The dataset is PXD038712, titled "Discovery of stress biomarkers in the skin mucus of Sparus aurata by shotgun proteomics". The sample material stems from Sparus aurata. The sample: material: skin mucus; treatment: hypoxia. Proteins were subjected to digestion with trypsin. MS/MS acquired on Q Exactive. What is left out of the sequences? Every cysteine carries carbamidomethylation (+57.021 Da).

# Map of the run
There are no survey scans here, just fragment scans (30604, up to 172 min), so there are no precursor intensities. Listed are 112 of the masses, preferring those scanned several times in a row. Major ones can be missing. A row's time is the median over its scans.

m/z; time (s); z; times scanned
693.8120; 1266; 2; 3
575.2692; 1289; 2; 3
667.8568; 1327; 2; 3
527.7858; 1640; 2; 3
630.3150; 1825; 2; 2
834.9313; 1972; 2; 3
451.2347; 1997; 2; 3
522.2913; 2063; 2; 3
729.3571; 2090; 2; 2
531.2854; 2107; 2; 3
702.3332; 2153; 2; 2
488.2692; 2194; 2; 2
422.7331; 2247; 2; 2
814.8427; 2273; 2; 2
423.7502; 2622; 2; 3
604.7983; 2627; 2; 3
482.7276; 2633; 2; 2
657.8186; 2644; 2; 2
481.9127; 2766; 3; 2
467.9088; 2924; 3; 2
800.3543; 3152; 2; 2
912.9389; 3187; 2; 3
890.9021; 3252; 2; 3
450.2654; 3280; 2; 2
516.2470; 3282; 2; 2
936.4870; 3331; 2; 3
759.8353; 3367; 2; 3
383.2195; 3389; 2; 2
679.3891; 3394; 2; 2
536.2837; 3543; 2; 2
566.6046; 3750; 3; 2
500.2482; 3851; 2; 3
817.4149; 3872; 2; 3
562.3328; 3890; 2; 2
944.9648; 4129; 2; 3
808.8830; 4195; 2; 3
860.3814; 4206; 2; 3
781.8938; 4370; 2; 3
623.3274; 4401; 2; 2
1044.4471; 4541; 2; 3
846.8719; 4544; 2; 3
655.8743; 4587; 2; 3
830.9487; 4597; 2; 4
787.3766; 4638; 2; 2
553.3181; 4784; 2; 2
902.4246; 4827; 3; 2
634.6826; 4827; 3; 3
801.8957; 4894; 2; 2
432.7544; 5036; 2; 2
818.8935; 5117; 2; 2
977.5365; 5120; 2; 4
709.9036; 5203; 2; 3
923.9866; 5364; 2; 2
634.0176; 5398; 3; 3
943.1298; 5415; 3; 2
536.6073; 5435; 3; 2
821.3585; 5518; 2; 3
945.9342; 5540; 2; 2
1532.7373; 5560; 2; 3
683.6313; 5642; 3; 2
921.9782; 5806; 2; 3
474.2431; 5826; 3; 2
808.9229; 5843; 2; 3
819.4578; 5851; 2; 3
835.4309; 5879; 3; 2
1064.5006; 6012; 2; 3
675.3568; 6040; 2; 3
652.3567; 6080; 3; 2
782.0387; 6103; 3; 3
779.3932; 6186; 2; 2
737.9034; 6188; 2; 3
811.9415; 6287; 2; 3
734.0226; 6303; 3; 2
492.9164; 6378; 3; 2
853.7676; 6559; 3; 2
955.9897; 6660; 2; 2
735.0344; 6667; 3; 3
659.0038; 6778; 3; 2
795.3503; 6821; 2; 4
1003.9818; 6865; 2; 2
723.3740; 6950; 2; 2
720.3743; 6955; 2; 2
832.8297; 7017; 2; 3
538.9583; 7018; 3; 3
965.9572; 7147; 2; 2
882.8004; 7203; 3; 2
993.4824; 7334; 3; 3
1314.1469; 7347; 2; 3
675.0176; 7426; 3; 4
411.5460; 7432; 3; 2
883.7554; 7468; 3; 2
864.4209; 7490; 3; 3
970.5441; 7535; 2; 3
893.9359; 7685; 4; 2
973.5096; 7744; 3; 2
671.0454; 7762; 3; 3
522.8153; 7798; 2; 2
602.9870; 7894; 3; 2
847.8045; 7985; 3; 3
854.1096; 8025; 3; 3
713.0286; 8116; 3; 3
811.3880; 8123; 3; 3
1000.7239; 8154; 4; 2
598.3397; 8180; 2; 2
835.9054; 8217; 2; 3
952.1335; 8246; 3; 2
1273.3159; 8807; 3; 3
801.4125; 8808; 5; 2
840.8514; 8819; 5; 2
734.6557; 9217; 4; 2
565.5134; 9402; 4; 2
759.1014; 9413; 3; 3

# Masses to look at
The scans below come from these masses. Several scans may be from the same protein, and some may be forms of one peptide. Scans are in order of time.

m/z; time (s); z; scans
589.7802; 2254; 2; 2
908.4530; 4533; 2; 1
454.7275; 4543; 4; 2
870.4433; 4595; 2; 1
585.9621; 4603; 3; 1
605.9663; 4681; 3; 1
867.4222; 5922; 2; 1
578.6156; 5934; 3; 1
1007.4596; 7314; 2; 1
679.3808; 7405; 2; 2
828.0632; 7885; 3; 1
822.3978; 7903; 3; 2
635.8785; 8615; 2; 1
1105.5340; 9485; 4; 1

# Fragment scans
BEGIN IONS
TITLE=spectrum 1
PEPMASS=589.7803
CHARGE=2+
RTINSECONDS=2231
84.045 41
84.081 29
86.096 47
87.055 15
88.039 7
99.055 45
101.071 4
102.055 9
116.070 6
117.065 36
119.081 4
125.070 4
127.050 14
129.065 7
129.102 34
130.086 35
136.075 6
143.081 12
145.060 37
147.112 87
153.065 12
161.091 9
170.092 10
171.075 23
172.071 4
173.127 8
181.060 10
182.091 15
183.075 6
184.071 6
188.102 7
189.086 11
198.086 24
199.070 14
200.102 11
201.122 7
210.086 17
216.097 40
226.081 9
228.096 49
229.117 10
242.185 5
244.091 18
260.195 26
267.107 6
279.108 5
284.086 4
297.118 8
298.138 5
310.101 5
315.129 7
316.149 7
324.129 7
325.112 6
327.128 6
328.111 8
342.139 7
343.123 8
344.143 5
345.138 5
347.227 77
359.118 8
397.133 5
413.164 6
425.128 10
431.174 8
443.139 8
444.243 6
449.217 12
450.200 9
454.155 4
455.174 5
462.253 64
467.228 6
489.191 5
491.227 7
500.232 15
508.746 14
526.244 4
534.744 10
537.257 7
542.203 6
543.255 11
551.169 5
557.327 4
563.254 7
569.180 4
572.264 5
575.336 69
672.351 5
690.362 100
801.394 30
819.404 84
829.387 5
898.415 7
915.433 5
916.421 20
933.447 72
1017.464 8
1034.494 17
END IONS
Sequences that fit:
1. GSTNEDLDSLK (confident)
From: Neoverrucotoxin subunit beta-like (LOC115571480, A0A671Y352)
Explained peaks: 690.362 [y6], 147.112 [y1], 819.404 [y7], 347.227 [y3], 933.447 [y8], 575.336 [y5], 462.253 [y4], 228.096 [b3-18], 86.096 [immonium L/I], 84.045 [immonium E-18], 216.097 [internal TN], 145.060 [b2], 117.065 [a2], 130.086 [y1-17], 129.102 [y1-18], 801.394 [y7-18], 84.081 [immonium K-17], 260.195 [y2], 198.086 [internal TN-18], 171.075 [internal ST-18], 916.421 [y8-17], 244.091 [internal NE], 1034.494 [y9], 87.055 [immonium N], 508.746 [y9-18^2], 127.050 [b2-18], 189.086 [internal ST], 229.117 [internal DL], 161.091 [internal ST-28], 102.055 [immonium E], 226.081 [internal NE-18], 359.118 [internal NED], 431.174 [internal DLDS], 1017.464 [y9-17], 343.123 [b4-17], 173.127 [internal SL-28], 316.149 [internal LDS], 201.122 [internal SL], 88.039 [immonium D], 188.102 [internal TN-28], 342.139 [b4-18], 327.128 [internal TNE-18], 467.228 [y8^2], 444.243 [y4-18], 345.138 [internal TNE], 489.191 [b5], 672.351 [y6-18], 242.185 [y2-18], 298.138 [internal LDS-18], 344.143 [internal DLD], 915.433 [y8-18], 557.327 [y5-18]

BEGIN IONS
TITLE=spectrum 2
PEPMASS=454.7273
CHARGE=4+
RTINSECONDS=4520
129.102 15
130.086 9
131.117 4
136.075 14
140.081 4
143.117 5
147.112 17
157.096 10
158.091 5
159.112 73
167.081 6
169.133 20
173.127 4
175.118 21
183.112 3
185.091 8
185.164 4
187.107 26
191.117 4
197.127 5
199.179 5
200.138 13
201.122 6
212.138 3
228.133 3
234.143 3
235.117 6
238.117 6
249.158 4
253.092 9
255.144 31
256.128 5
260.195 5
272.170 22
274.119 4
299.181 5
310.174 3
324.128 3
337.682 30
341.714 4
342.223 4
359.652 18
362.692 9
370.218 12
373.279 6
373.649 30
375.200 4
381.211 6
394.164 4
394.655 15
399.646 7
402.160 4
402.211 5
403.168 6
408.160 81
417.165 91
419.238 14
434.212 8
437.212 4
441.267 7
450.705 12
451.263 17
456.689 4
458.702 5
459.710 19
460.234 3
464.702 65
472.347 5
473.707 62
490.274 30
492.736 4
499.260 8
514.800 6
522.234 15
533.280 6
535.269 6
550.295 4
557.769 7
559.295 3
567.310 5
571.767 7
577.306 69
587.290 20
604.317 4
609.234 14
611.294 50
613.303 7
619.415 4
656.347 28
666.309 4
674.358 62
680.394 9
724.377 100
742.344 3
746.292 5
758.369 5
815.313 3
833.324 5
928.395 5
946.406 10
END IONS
Sequences that fit:
1. HDNQNHSLPVPSAFPR (confident)
From: Neoverrucotoxin subunit beta-like (LOC115571480, A0A671Y352)
Explained peaks: 417.165 [b7^2], 408.160 [b7-18^2], 577.306 [y5], 464.702 [b8-18^2], 674.358 [y6], 473.707 [b8^2], 611.294 [b11-18^2], 255.144 [y2-17], 373.649 [b6^2], 490.274 [y4], 337.682 [y6^2], 656.347 [y6-18], 272.170 [y2], 175.118 [y1], 169.133 [internal PV-28], 522.234 [b9^2], 419.238 [y3], 609.234 [b5], 157.096 [internal PS-28], 946.406 [b8], 253.092 [b2], 185.091 [internal PS], 571.767 [b10^2], 201.122 [internal SL], 381.211 [internal PVPS], 238.117 [internal PSA-18], 167.081 [internal PS-18], 256.128 [internal PSA], 402.211 [y3-17], 197.127 [internal PV], 746.292 [b6], 833.324 [b7], 928.395 [b8-18], 158.091 [y1-17], 173.127 [internal SL-28], 183.112 [internal SL-18], 815.313 [b7-18], 559.295 [y5-18]

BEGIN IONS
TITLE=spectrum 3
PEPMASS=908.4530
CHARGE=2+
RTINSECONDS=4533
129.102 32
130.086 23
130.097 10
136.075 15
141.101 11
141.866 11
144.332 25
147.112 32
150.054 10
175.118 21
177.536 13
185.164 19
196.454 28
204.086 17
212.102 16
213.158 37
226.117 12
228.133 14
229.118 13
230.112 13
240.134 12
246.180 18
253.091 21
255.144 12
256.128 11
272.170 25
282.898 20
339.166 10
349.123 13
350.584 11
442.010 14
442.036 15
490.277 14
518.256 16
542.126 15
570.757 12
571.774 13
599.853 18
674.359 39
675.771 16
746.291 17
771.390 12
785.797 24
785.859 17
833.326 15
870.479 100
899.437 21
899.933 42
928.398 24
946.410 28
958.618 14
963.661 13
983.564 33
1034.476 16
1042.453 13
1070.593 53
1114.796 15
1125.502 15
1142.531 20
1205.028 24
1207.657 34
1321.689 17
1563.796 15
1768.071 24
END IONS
The same neutral mass as scan 2, in a different charge state and at about the same time. The peaks in common include scan 2's b6, b7, b8, b10^2, y1, y2, y4 and y6.
Sequences that fit:
1. HDNQNHSLPVPSAFPR (probable)
From: Neoverrucotoxin subunit beta-like (LOC115571480, A0A671Y352)
Explained peaks: 870.479 [y8], 1070.593 [y10], 899.933 [parent-17^2], 674.359 [y6], 1207.657 [y11], 983.564 [y9], 946.410 [b8], 272.170 [y2], 928.398 [b8-18], 899.437 [parent-18^2], 175.118 [y1], 253.091 [b2], 1142.531 [b10], 1321.689 [y12], 746.291 [b6], 833.326 [b7], 1125.502 [b10-17], 1563.796 [y14], 490.277 [y4], 349.123 [b3-18], 571.774 [b10^2], 255.144 [y2-17], 256.128 [internal PSA]

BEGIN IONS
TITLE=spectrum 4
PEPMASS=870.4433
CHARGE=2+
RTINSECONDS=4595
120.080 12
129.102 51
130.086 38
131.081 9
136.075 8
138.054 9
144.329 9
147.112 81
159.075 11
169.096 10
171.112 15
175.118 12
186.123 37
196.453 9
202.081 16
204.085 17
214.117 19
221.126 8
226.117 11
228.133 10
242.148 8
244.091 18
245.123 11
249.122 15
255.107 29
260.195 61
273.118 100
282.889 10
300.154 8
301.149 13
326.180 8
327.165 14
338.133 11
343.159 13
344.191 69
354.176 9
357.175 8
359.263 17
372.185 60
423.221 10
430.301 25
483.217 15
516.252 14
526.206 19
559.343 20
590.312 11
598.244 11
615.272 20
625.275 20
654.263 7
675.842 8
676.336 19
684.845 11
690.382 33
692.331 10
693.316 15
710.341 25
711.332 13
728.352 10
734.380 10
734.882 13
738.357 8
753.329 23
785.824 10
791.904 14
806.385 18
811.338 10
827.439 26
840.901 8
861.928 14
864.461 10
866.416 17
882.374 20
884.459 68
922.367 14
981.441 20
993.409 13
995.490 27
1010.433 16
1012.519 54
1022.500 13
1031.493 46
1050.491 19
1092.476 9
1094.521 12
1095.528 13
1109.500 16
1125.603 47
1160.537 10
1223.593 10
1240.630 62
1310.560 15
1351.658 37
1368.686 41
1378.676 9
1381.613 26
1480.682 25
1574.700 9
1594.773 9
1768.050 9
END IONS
Sequences that fit:
1. ASNVQDIQGHMEAVIK (confident)
From: Neoverrucotoxin subunit beta-like (LOC115571480, A0A671Y352)
Explained peaks: 273.118 [b3], 147.112 [y1], 344.191 [a4], 884.459 [y8], 1240.630 [y11], 260.195 [y2], 372.185 [b4], 1012.519 [y9], 129.102 [y1-18], 1125.603 [y10], 1368.686 [y12], 130.086 [y1-17], 1351.658 [y12-17], 186.123 [internal NV-28], 690.382 [y6], 255.107 [b3-18], 995.490 [y9-17], 827.439 [y7], 1381.613 [b13], 710.341 [b7-18], 430.301 [y4], 1480.682 [b14], 615.272 [b6], 559.343 [y5], 1050.491 [b10], 676.336 [y12-17^2], 214.117 [internal NV], 244.091 [internal QD], 359.263 [y3], 202.081 [internal SN], 483.217 [b5-17], 1310.560 [b12], 171.112 [internal AV], 861.928 [parent-17^2], 301.149 [internal SNV], 711.332 [b7-17], 343.159 [internal VQD], 1022.500 [a10], 734.882 [y13^2 13C], 245.123 [a3], 684.845 [y12^2], 598.244 [b6-17], 159.075 [b2], 734.380 [y13^2], 228.133 [internal VQ], 1223.593 [y11-17], 728.352 [b7], 354.176 [b4-18], 131.081 [a2], 675.842 [y12-18^2], 300.154 [internal EAV], 357.175 [internal QDI], 242.148 [internal IQ]

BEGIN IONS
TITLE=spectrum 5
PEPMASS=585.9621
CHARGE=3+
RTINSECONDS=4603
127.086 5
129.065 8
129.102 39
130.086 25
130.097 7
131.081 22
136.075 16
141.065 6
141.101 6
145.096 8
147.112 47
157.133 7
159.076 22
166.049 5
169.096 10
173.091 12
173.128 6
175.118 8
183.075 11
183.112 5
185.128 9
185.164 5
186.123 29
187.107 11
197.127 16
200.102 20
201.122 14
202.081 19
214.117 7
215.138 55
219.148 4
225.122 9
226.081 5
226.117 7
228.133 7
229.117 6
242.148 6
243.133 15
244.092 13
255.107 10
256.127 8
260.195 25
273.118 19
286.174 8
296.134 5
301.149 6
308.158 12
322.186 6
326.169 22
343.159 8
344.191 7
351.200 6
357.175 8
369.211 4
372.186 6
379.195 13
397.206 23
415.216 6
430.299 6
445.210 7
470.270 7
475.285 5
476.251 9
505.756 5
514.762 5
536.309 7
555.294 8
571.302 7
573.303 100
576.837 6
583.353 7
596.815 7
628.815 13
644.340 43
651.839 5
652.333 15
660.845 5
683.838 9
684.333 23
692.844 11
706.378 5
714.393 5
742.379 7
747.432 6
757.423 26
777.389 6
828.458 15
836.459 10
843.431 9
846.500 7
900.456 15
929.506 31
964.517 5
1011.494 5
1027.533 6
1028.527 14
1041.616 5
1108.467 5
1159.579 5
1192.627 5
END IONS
Relative to scan 4, this peptide measures about 15.99 Da heavier. Recurring here: that scan's b2, b3, b4, y1, y2 and y4. Shifted by that mass, divided by the ion's charge: that scan's y6 to 706.378, y7 to 843.431, y8 to 900.456, y12^2 to 692.844, y13^2 to 742.379.
Sequences that fit:
1. ASNVQDIQGHM[Oxidation]EAVIK (confident)
From: Neoverrucotoxin subunit beta-like (LOC115571480, A0A671Y352)
Explained peaks: 147.112 [y1], 129.102 [y1-18], 130.086 [y1-17], 260.195 [y2], 684.333 [y12-17^2], 131.081 [a2], 159.076 [b2], 273.118 [b3], 900.456 [y8], 628.815 [y11^2], 692.844 [y12^2], 255.107 [b3-18], 836.459 [y8-64], 683.838 [y12-18^2], 843.431 [y7], 357.175 [internal QDI], 343.159 [internal VQD], 571.302 [y10^2], 596.815 [y11-64^2], 742.379 [y13^2], 344.191 [a4], 372.186 [b4], 430.299 [y4], 141.065 [b2-18], 301.149 [internal SNV], 660.845 [y12-64^2], 706.378 [y6], 505.756 [y9-18^2], 1011.494 [y9-17], 514.762 [y9^2], 1192.627 [y11-64], 964.517 [y9-64]
Another precursor seems to contribute: EITALAPPTMK/2 at m/z 586.32, with 243.133 [b2], 415.216 [b4], 476.251 [y4], 573.303 [y5], 644.340 [y6], 757.423 [y7], 828.458 [y8], 929.506 [y9]

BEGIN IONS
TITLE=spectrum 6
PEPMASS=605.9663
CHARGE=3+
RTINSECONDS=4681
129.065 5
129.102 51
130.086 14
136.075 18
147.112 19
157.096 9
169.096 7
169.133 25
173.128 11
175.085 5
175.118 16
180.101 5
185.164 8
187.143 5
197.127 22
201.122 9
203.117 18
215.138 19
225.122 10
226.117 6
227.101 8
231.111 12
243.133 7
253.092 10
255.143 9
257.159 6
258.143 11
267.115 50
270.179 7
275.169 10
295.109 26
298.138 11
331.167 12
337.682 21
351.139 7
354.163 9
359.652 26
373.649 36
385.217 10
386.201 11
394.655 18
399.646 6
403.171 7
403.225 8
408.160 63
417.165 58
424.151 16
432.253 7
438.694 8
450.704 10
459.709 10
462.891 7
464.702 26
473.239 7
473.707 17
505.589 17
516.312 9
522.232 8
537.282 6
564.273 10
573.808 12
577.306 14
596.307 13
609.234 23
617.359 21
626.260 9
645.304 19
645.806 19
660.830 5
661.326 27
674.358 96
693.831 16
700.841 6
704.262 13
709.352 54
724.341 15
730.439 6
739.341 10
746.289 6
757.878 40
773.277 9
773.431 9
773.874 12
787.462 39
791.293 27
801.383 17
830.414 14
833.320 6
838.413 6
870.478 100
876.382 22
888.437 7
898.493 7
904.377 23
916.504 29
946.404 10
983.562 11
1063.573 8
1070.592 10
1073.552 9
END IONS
Same neutral mass as scan 2, in a different charge state, but 3 min later. Recurring here: that scan's b7^2, b8, b8^2, b9^2, y1, y5, y6 and y6^2.
Sequences that fit:
1. HDNQNHSLPVPSAFPR (confident)
From: Neoverrucotoxin subunit beta-like (LOC115571480, A0A671Y352)
Explained peaks: 870.478 [y8], 674.358 [y6], 408.160 [b7-18^2], 417.165 [b7^2], 373.649 [b6^2], 464.702 [b8-18^2], 609.234 [b5], 337.682 [y6^2], 473.707 [b8^2], 175.118 [y1], 577.306 [y5], 983.562 [y9], 253.092 [b2], 946.404 [b8], 1070.592 [y10], 773.431 [y7], 255.143 [y2-17], 522.232 [b9^2], 833.320 [b7], 746.289 [b6]

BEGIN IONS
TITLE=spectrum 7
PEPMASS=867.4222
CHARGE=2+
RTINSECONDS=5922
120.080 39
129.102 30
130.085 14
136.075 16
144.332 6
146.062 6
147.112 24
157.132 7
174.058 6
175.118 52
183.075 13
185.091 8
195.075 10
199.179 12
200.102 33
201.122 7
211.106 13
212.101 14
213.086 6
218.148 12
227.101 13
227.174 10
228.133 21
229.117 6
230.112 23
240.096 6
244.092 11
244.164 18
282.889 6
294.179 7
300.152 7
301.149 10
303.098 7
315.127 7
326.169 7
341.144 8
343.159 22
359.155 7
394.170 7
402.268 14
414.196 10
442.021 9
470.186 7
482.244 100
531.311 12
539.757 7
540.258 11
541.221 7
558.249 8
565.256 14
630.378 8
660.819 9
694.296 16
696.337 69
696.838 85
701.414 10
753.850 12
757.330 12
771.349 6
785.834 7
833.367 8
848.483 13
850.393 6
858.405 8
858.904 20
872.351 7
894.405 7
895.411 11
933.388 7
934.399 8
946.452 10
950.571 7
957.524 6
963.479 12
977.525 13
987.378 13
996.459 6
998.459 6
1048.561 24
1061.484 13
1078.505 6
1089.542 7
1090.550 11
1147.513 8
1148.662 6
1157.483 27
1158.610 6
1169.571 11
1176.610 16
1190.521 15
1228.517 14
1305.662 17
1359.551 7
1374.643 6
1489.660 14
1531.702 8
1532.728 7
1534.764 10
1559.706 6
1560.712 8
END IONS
Sequences that fit:
1. VQDALEDLREMQMR (confident)
From: Neoverrucotoxin subunit beta-like (LOC115571480, A0A671Y352)
Explained peaks: 482.244 [y7^2], 696.838 [y11^2 13C], 696.337 [y11^2], 175.118 [y1], 343.159 [b3], 228.133 [b2], 858.904 [parent-17^2], 694.296 [y5], 1190.521 [y9-17], 1489.660 [y12-17], 565.256 [y4], 1061.484 [y8-17], 211.106 [b2-17], 753.850 [y12^2], 963.479 [y7], 1169.571 [b10], 414.196 [b4], 946.452 [y7-17], 660.819 [y10^2], 833.367 [y6-17], 858.405 [parent-18^2], 1560.712 [b13 13C], 300.152 [internal DAL], 315.127 [internal QDA], 539.757 [y8^2], 1078.505 [y8], 1374.643 [y11-17], 771.349 [b7], 1559.706 [b13], 850.393 [y6]
Another precursor seems to contribute: AQTQEQAEFAVEALAK/2 at m/z 867.44, with 147.112 [y1], 200.102 [b2], 218.148 [y2], 301.149 [b3], 402.268 [y4], 531.311 [y5], 558.249 [b5], 630.378 [y6], 701.414 [y7], 848.483 [y8], 977.525 [y9], 1048.561 [y10], 1176.610 [y11], 1305.662 [y12], 1534.764 [y14]

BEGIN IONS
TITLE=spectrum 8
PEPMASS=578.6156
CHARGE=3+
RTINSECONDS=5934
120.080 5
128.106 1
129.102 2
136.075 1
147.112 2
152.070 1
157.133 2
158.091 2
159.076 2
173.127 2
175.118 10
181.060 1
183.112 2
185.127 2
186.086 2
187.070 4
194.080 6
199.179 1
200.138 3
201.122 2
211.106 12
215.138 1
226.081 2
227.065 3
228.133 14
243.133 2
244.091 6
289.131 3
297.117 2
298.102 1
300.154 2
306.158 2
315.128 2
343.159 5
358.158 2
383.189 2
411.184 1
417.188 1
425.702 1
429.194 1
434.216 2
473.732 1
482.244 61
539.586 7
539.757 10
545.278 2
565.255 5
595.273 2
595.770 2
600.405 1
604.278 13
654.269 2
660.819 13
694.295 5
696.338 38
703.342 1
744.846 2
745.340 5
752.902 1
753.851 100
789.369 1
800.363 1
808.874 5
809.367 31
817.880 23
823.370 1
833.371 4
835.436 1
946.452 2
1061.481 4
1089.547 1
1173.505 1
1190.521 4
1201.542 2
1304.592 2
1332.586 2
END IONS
The same neutral mass as scan 7, at another charge and at about the same time. Recurring here: scan 7's y1, y4, y5, y7^2, y8^2, y10^2, y11^2 and y12^2.
Sequences that fit:
1. VQDALEDLREMQMR (confident)
From: Neoverrucotoxin subunit beta-like (LOC115571480, A0A671Y352)
Explained peaks: 753.851 [y12^2], 482.244 [y7^2], 696.338 [y11^2], 809.367 [y13-17^2], 817.880 [y13^2], 228.133 [b2], 604.278 [y9^2], 660.819 [y10^2], 211.106 [b2-17], 175.118 [y1], 539.757 [y8^2], 244.091 [internal QD], 343.159 [b3], 745.340 [y12-17^2], 808.874 [y13-18^2], 694.295 [y5], 565.255 [y4], 1061.481 [y8-17], 833.371 [y6-17], 1190.521 [y9-17], 187.070 [internal DA], 200.138 [a2], 289.131 [y2-17], 300.154 [internal DAL], 158.091 [y1-17], 315.128 [internal QDA], 744.846 [y12-18^2], 946.452 [y7-17], 595.770 [y9-17^2], 157.133 [internal AL-28], 159.076 [internal DA-28], 306.158 [y2], 243.133 [internal LE], 595.273 [y9-18^2], 434.216 [y3], 185.127 [internal AL], 358.158 [internal LED], 425.702 [y6^2], 417.188 [y3-17], 473.732 [y7-17^2], 429.194 [internal DALE], 215.138 [internal LE-28]

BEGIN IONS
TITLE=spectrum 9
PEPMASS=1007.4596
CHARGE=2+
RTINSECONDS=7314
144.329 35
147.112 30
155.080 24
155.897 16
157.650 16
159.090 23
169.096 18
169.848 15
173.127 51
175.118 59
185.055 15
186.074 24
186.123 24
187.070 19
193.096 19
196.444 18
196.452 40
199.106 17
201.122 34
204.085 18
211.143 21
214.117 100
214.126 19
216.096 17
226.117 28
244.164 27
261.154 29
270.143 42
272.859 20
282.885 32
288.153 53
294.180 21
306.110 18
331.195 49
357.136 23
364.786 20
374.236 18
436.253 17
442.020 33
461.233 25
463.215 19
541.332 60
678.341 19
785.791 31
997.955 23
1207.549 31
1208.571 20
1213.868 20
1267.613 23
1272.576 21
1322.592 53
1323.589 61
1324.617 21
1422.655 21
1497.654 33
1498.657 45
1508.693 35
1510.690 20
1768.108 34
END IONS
Sequences that fit:
1. SLSMSSVDGDEMFSPISPK (confident)
From: Non-muscle caldesmon-like (lsp1a, A0A671U8L8)
Explained peaks: 1323.589 [y12 13C], 541.332 [y5], 1322.592 [y12], 288.153 [b3], 173.127 [a2], 331.195 [y3], 270.143 [b3-18], 1508.693 [y14], 201.122 [b2], 1207.549 [y11], 147.112 [y1], 244.164 [y2], 306.110 [internal SMS]

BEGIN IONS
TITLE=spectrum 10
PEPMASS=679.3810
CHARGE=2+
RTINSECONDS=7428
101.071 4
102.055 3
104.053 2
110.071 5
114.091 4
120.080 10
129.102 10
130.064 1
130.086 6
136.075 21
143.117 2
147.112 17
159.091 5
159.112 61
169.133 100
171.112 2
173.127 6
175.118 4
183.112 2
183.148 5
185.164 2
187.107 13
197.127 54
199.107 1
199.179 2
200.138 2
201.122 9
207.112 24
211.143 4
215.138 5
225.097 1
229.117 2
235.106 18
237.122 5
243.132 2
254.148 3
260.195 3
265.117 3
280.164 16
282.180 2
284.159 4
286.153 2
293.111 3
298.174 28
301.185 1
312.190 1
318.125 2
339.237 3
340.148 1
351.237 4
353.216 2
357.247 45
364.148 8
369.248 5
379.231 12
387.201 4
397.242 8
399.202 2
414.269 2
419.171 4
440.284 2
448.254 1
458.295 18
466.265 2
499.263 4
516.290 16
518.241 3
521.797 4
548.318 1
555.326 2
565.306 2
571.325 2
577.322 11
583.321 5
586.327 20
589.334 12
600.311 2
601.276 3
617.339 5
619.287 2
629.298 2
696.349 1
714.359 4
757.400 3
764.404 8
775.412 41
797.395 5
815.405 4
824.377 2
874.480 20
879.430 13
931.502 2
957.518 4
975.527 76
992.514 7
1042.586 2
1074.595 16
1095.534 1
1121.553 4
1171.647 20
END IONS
Sequences that fit:
1. SVPVTVWMTPLK (confident)
From: Neoverrucotoxin subunit beta-like (LOC115571480, A0A671Y352)
Explained peaks: 169.133 [internal VP-28], 975.527 [y8], 159.112 [a2], 197.127 [internal VP], 357.247 [y3], 775.412 [y6], 298.174 [internal PVT], 874.480 [y7], 1171.647 [y10], 586.327 [y10^2], 458.295 [y4], 147.112 [y1], 1074.595 [y9], 280.164 [internal PVT-18], 187.107 [b2], 589.334 [y5], 577.322 [y10-18^2], 129.102 [y1-18], 201.122 [internal VT], 397.242 [internal VPVT], 130.086 [y1-17], 173.127 [internal VT-28], 159.091 [immonium W], 183.148 [internal PL-28], 583.321 [internal PVTVW], 211.143 [internal PL], 387.201 [internal TVW], 284.159 [b3], 957.518 [y8-18], 714.359 [internal PVTVWM], 419.171 [internal WMT], 260.195 [y2], 518.241 [internal TVWM], 339.237 [y3-18], 757.400 [y6-18], 440.284 [y4-18], 318.125 [internal WM], 571.325 [y5-18], 171.112 [internal TP-28], 183.112 [internal VT-18], 286.153 [internal VW], 466.265 [b5-18], 104.053 [immonium M], 312.190 [internal TPL], 199.107 [internal TP]
Another precursor seems to contribute: AYEIDFTPPFR/2 at m/z 678.34, with 175.118 [y1], 235.106 [b2], 364.148 [b3], 516.290 [y4], 617.339 [y5], 764.404 [y6], 879.430 [y7], 992.514 [y8], 1121.553 [y9]

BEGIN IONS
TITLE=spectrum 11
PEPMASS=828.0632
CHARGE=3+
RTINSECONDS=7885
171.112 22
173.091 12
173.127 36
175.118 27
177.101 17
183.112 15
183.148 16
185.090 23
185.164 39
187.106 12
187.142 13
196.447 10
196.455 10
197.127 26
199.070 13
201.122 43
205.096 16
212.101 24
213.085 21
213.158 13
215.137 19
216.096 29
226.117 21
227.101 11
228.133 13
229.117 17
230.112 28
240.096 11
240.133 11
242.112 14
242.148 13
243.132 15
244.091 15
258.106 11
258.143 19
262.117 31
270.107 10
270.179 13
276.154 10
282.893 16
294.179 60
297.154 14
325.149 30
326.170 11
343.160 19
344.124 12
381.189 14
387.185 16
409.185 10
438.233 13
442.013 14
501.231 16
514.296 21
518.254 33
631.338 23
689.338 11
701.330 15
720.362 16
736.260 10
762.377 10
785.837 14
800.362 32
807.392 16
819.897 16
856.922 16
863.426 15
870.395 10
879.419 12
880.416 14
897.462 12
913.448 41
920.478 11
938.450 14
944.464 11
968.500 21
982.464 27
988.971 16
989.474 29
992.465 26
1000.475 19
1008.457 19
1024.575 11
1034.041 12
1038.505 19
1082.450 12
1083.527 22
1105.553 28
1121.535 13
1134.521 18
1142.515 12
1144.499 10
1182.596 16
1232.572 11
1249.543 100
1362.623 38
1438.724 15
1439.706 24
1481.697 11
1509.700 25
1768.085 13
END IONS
Sequences that fit:
1. ATTHFNQLSM[Oxidation]TQLETMINQEK via the M+1 peak (probable)
2. ATTHFNQLSMTQLETM[Oxidation]INQEK via the M+1 peak (unlikely)
Positional isomers that this scan does not fully resolve.
From: Neoverrucotoxin subunit beta-like (LOC115571480, A0A671Y352)
Explained peaks, taking the likeliest candidate: 913.448 [b8], 518.254 [y4], 800.362 [b7], 1105.553 [y9], 982.464 [b17^2], 992.465 [y8], 631.338 [y5], 1000.475 [b9], 258.143 [y2-18], 387.185 [y3-17], 501.231 [y4-17], 863.426 [y7], 173.091 [b2], 1481.697 [y12], 762.377 [y6], 276.154 [y2]

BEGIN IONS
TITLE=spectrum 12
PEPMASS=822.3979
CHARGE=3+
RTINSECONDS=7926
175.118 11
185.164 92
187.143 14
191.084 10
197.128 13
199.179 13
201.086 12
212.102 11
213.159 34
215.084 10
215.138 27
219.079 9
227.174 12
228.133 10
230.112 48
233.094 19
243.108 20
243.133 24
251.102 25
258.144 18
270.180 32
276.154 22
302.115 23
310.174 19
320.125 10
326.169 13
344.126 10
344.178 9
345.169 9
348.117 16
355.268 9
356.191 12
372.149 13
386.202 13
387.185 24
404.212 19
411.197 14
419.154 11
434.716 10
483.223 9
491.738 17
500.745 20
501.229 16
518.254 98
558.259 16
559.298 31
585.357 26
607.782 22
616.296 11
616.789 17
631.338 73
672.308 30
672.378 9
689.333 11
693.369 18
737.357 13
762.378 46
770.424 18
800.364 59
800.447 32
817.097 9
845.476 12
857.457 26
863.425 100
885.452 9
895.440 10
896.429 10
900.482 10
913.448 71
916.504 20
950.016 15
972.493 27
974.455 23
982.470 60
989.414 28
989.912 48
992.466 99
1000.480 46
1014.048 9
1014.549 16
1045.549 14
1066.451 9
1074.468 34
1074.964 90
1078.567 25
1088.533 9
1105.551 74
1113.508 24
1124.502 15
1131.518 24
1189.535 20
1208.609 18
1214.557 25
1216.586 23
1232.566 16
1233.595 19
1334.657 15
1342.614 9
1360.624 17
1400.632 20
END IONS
Sequences that fit:
1. ATTHFNQLSMTQLETMINQEK (confident)
From: Neoverrucotoxin subunit beta-like (LOC115571480, A0A671Y352)
Explained peaks: 863.425 [y7], 992.466 [y8], 518.254 [y4], 1105.551 [y9], 631.338 [y5], 913.448 [b8], 982.470 [b9-18], 800.364 [b7], 230.112 [internal TQ], 1000.480 [b9], 762.378 [y6], 672.308 [b6], 215.138 [internal LE-28], 1214.557 [b11-18], 1131.518 [b10], 387.185 [y3-17], 243.133 [internal LE], 1113.508 [b10-18], 302.115 [internal SMT-18], 974.455 [b17^2], 1216.586 [y10-17], 607.782 [b11-18^2], 276.154 [y2], 500.745 [b9^2], 243.108 [internal NQ], 233.094 [internal MT], 404.212 [y3], 258.144 [y2-18], 1360.624 [b12], 491.738 [b9-18^2], 616.789 [b11^2], 501.229 [y4-17], 1232.566 [b11], 558.259 [b5], 1334.657 [y11], 411.197 [b4], 372.149 [internal NQE], 737.357 [b13^2], 386.202 [y3-18], 326.169 [internal LET-18], 356.191 [internal NQL], 212.102 [internal TQ-18], 320.125 [internal SMT], 895.440 [b8-18], 228.133 [internal IN], 191.084 [internal SM-28], 215.084 [internal MT-18], 896.429 [b8-17], 885.452 [a8], 219.079 [internal SM], 1088.533 [y9-17], 344.178 [internal LET], 1342.614 [b12-18]

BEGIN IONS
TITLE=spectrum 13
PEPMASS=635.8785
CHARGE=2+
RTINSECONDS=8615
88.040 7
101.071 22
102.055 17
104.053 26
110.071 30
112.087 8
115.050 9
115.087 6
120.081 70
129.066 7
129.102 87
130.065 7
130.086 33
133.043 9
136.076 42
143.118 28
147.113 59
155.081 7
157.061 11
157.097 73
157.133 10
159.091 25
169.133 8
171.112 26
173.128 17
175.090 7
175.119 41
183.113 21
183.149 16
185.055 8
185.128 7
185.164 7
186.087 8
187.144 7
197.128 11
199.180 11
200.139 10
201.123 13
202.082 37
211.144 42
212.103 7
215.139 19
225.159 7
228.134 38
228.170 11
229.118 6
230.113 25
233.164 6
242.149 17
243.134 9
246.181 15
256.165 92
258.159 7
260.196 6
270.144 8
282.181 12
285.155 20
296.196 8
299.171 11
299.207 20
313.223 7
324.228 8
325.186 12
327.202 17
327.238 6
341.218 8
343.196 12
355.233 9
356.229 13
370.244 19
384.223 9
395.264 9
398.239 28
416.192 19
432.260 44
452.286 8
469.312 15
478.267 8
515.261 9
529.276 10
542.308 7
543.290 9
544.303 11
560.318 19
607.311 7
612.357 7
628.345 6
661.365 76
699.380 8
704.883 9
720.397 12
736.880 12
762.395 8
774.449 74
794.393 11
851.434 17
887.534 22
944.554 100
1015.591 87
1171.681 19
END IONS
Sequences that fit:
1. VGVAGLITQWVK (confident)
From: Non-muscle caldesmon-like (lsp1a, A0A671U8L8)
Explained peaks: 944.554 [y8], 256.165 [b3], 1015.591 [y9], 129.102 [a2], 661.365 [y5], 774.449 [y6], 157.097 [b2], 147.113 [y1], 432.260 [y3], 228.134 [internal GVA], 130.086 [y1-17], 143.118 [internal VA-28], 171.112 [internal VA], 159.091 [immonium W], 230.113 [internal TQ], 887.534 [y7], 101.071 [immonium Q], 299.207 [a4], 285.155 [internal GVAG], 1171.681 [y11], 416.192 [internal TQW], 560.318 [y4], 215.139 [internal IT], 242.149 [internal AGL], 327.202 [b4], 246.181 [y2], 356.229 [a5], 343.196 [internal ITQ], 325.186 [internal ITQ-18], 228.170 [a3], 197.128 [internal IT-18], 529.276 [internal ITQW], 384.223 [b5], 355.233 [internal AGLI], 543.290 [y4-17], 515.261 [internal TQWV], 341.218 [internal VAGL], 129.066 [internal AG], 542.308 [y4-18], 212.103 [internal TQ-18], 187.144 [internal IT-28]

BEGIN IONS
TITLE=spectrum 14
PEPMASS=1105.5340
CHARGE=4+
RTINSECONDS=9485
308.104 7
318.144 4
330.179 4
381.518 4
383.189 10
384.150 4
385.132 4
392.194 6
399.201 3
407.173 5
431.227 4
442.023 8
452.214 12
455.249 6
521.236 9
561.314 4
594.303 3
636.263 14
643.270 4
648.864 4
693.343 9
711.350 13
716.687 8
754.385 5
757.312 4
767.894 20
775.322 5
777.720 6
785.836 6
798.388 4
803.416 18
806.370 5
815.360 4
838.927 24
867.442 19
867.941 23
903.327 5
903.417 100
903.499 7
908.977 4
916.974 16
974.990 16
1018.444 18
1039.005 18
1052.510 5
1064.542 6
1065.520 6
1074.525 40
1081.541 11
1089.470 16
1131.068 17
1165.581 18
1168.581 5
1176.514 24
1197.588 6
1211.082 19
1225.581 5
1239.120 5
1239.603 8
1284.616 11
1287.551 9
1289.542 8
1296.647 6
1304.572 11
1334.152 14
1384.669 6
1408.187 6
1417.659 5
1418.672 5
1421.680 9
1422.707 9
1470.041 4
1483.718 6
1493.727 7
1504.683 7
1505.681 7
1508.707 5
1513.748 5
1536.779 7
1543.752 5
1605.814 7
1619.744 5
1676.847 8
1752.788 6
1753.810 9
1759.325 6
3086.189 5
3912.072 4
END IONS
Sequences that fit:
1. IVHNESELDREVLAAGVDEALCFVFTSLQSADPGLDEMNK (confident)
From: Neoverrucotoxin subunit beta-like (LOC115571480, A0A671Y352)
Explained peaks: 903.417 [y8], 1074.525 [b20^2], 1176.514 [y11], 838.927 [b15^2], 867.941 [b16^2 13C], 767.894 [b13^2], 1211.082 [b22^2], 867.442 [b16^2], 1018.444 [y9], 1039.005 [b19^2], 803.416 [b14^2], 1131.068 [b21^2], 1089.470 [y10], 916.974 [b17^2], 1334.152 [b24^2], 636.263 [y5], 711.350 [b12^2], 452.214 [y8^2], 1284.616 [b23^2], 1304.572 [y12], 383.189 [internal DPGL], 1421.680 [b12], 521.236 [y4], 1287.551 [y12-17], 1676.847 [b15], 716.687 [b20^3], 1605.814 [b14], 1505.681 [y14 13C], 1504.683 [y14], 308.104 [internal CF], 1752.788 [y16], 392.194 [y3], 1065.520 [b20-18^2], 754.385 [b21^3], 1418.672 [y13 13C], 1417.659 [y13], 407.173 [internal CFV], 806.370 [y7], 643.270 [internal PGLDEM]

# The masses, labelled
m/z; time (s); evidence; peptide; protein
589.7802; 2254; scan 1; GSTNEDLDSLK; Neoverrucotoxin subunit beta-like (A0A671Y352)
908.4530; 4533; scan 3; HDNQNHSLPVPSAFPR; Neoverrucotoxin subunit beta-like (A0A671Y352)
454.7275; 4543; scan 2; HDNQNHSLPVPSAFPR; Neoverrucotoxin subunit beta-like (A0A671Y352)
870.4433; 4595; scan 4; ASNVQDIQGHMEAVIK; Neoverrucotoxin subunit beta-like (A0A671Y352)
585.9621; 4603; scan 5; ASNVQDIQGHM[Oxidation]EAVIK; Neoverrucotoxin subunit beta-like (A0A671Y352)
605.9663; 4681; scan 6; HDNQNHSLPVPSAFPR; Neoverrucotoxin subunit beta-like (A0A671Y352)
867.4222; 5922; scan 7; VQDALEDLREMQMR; Neoverrucotoxin subunit beta-like (A0A671Y352)
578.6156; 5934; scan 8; VQDALEDLREMQMR; Neoverrucotoxin subunit beta-like (A0A671Y352)
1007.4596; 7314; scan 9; SLSMSSVDGDEMFSPISPK; lsp1a
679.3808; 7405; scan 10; SVPVTVWMTPLK; Neoverrucotoxin subunit beta-like (A0A671Y352)
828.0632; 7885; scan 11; ATTHFNQLSM[Oxidation]TQLETMINQEK via the M+1 peak (site uncertain); Neoverrucotoxin subunit beta-like (A0A671Y352)
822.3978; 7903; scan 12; ATTHFNQLSMTQLETMINQEK; Neoverrucotoxin subunit beta-like (A0A671Y352)
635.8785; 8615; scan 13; VGVAGLITQWVK; lsp1a
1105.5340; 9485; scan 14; IVHNESELDREVLAAGVDEALCFVFTSLQSADPGLDEMNK; Neoverrucotoxin subunit beta-like (A0A671Y352)

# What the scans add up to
- Scans 1, 2, 3, 4, 5, 6, 7, 8, 10, 11, 12 and 14: 7 peptides of Neoverrucotoxin subunit beta-like (LOC115571480, A0A671Y352). These scans cover residues 106-126, 158-173, 237-248, 269-282, 380-419, 426-436 and 634-649 of its 701 residues.
- Scans 9 and 13: 2 peptides of Non-muscle caldesmon-like (lsp1a, A0A671U8L8). These scans cover residues 353-371 and 471-482 of its 567 residues.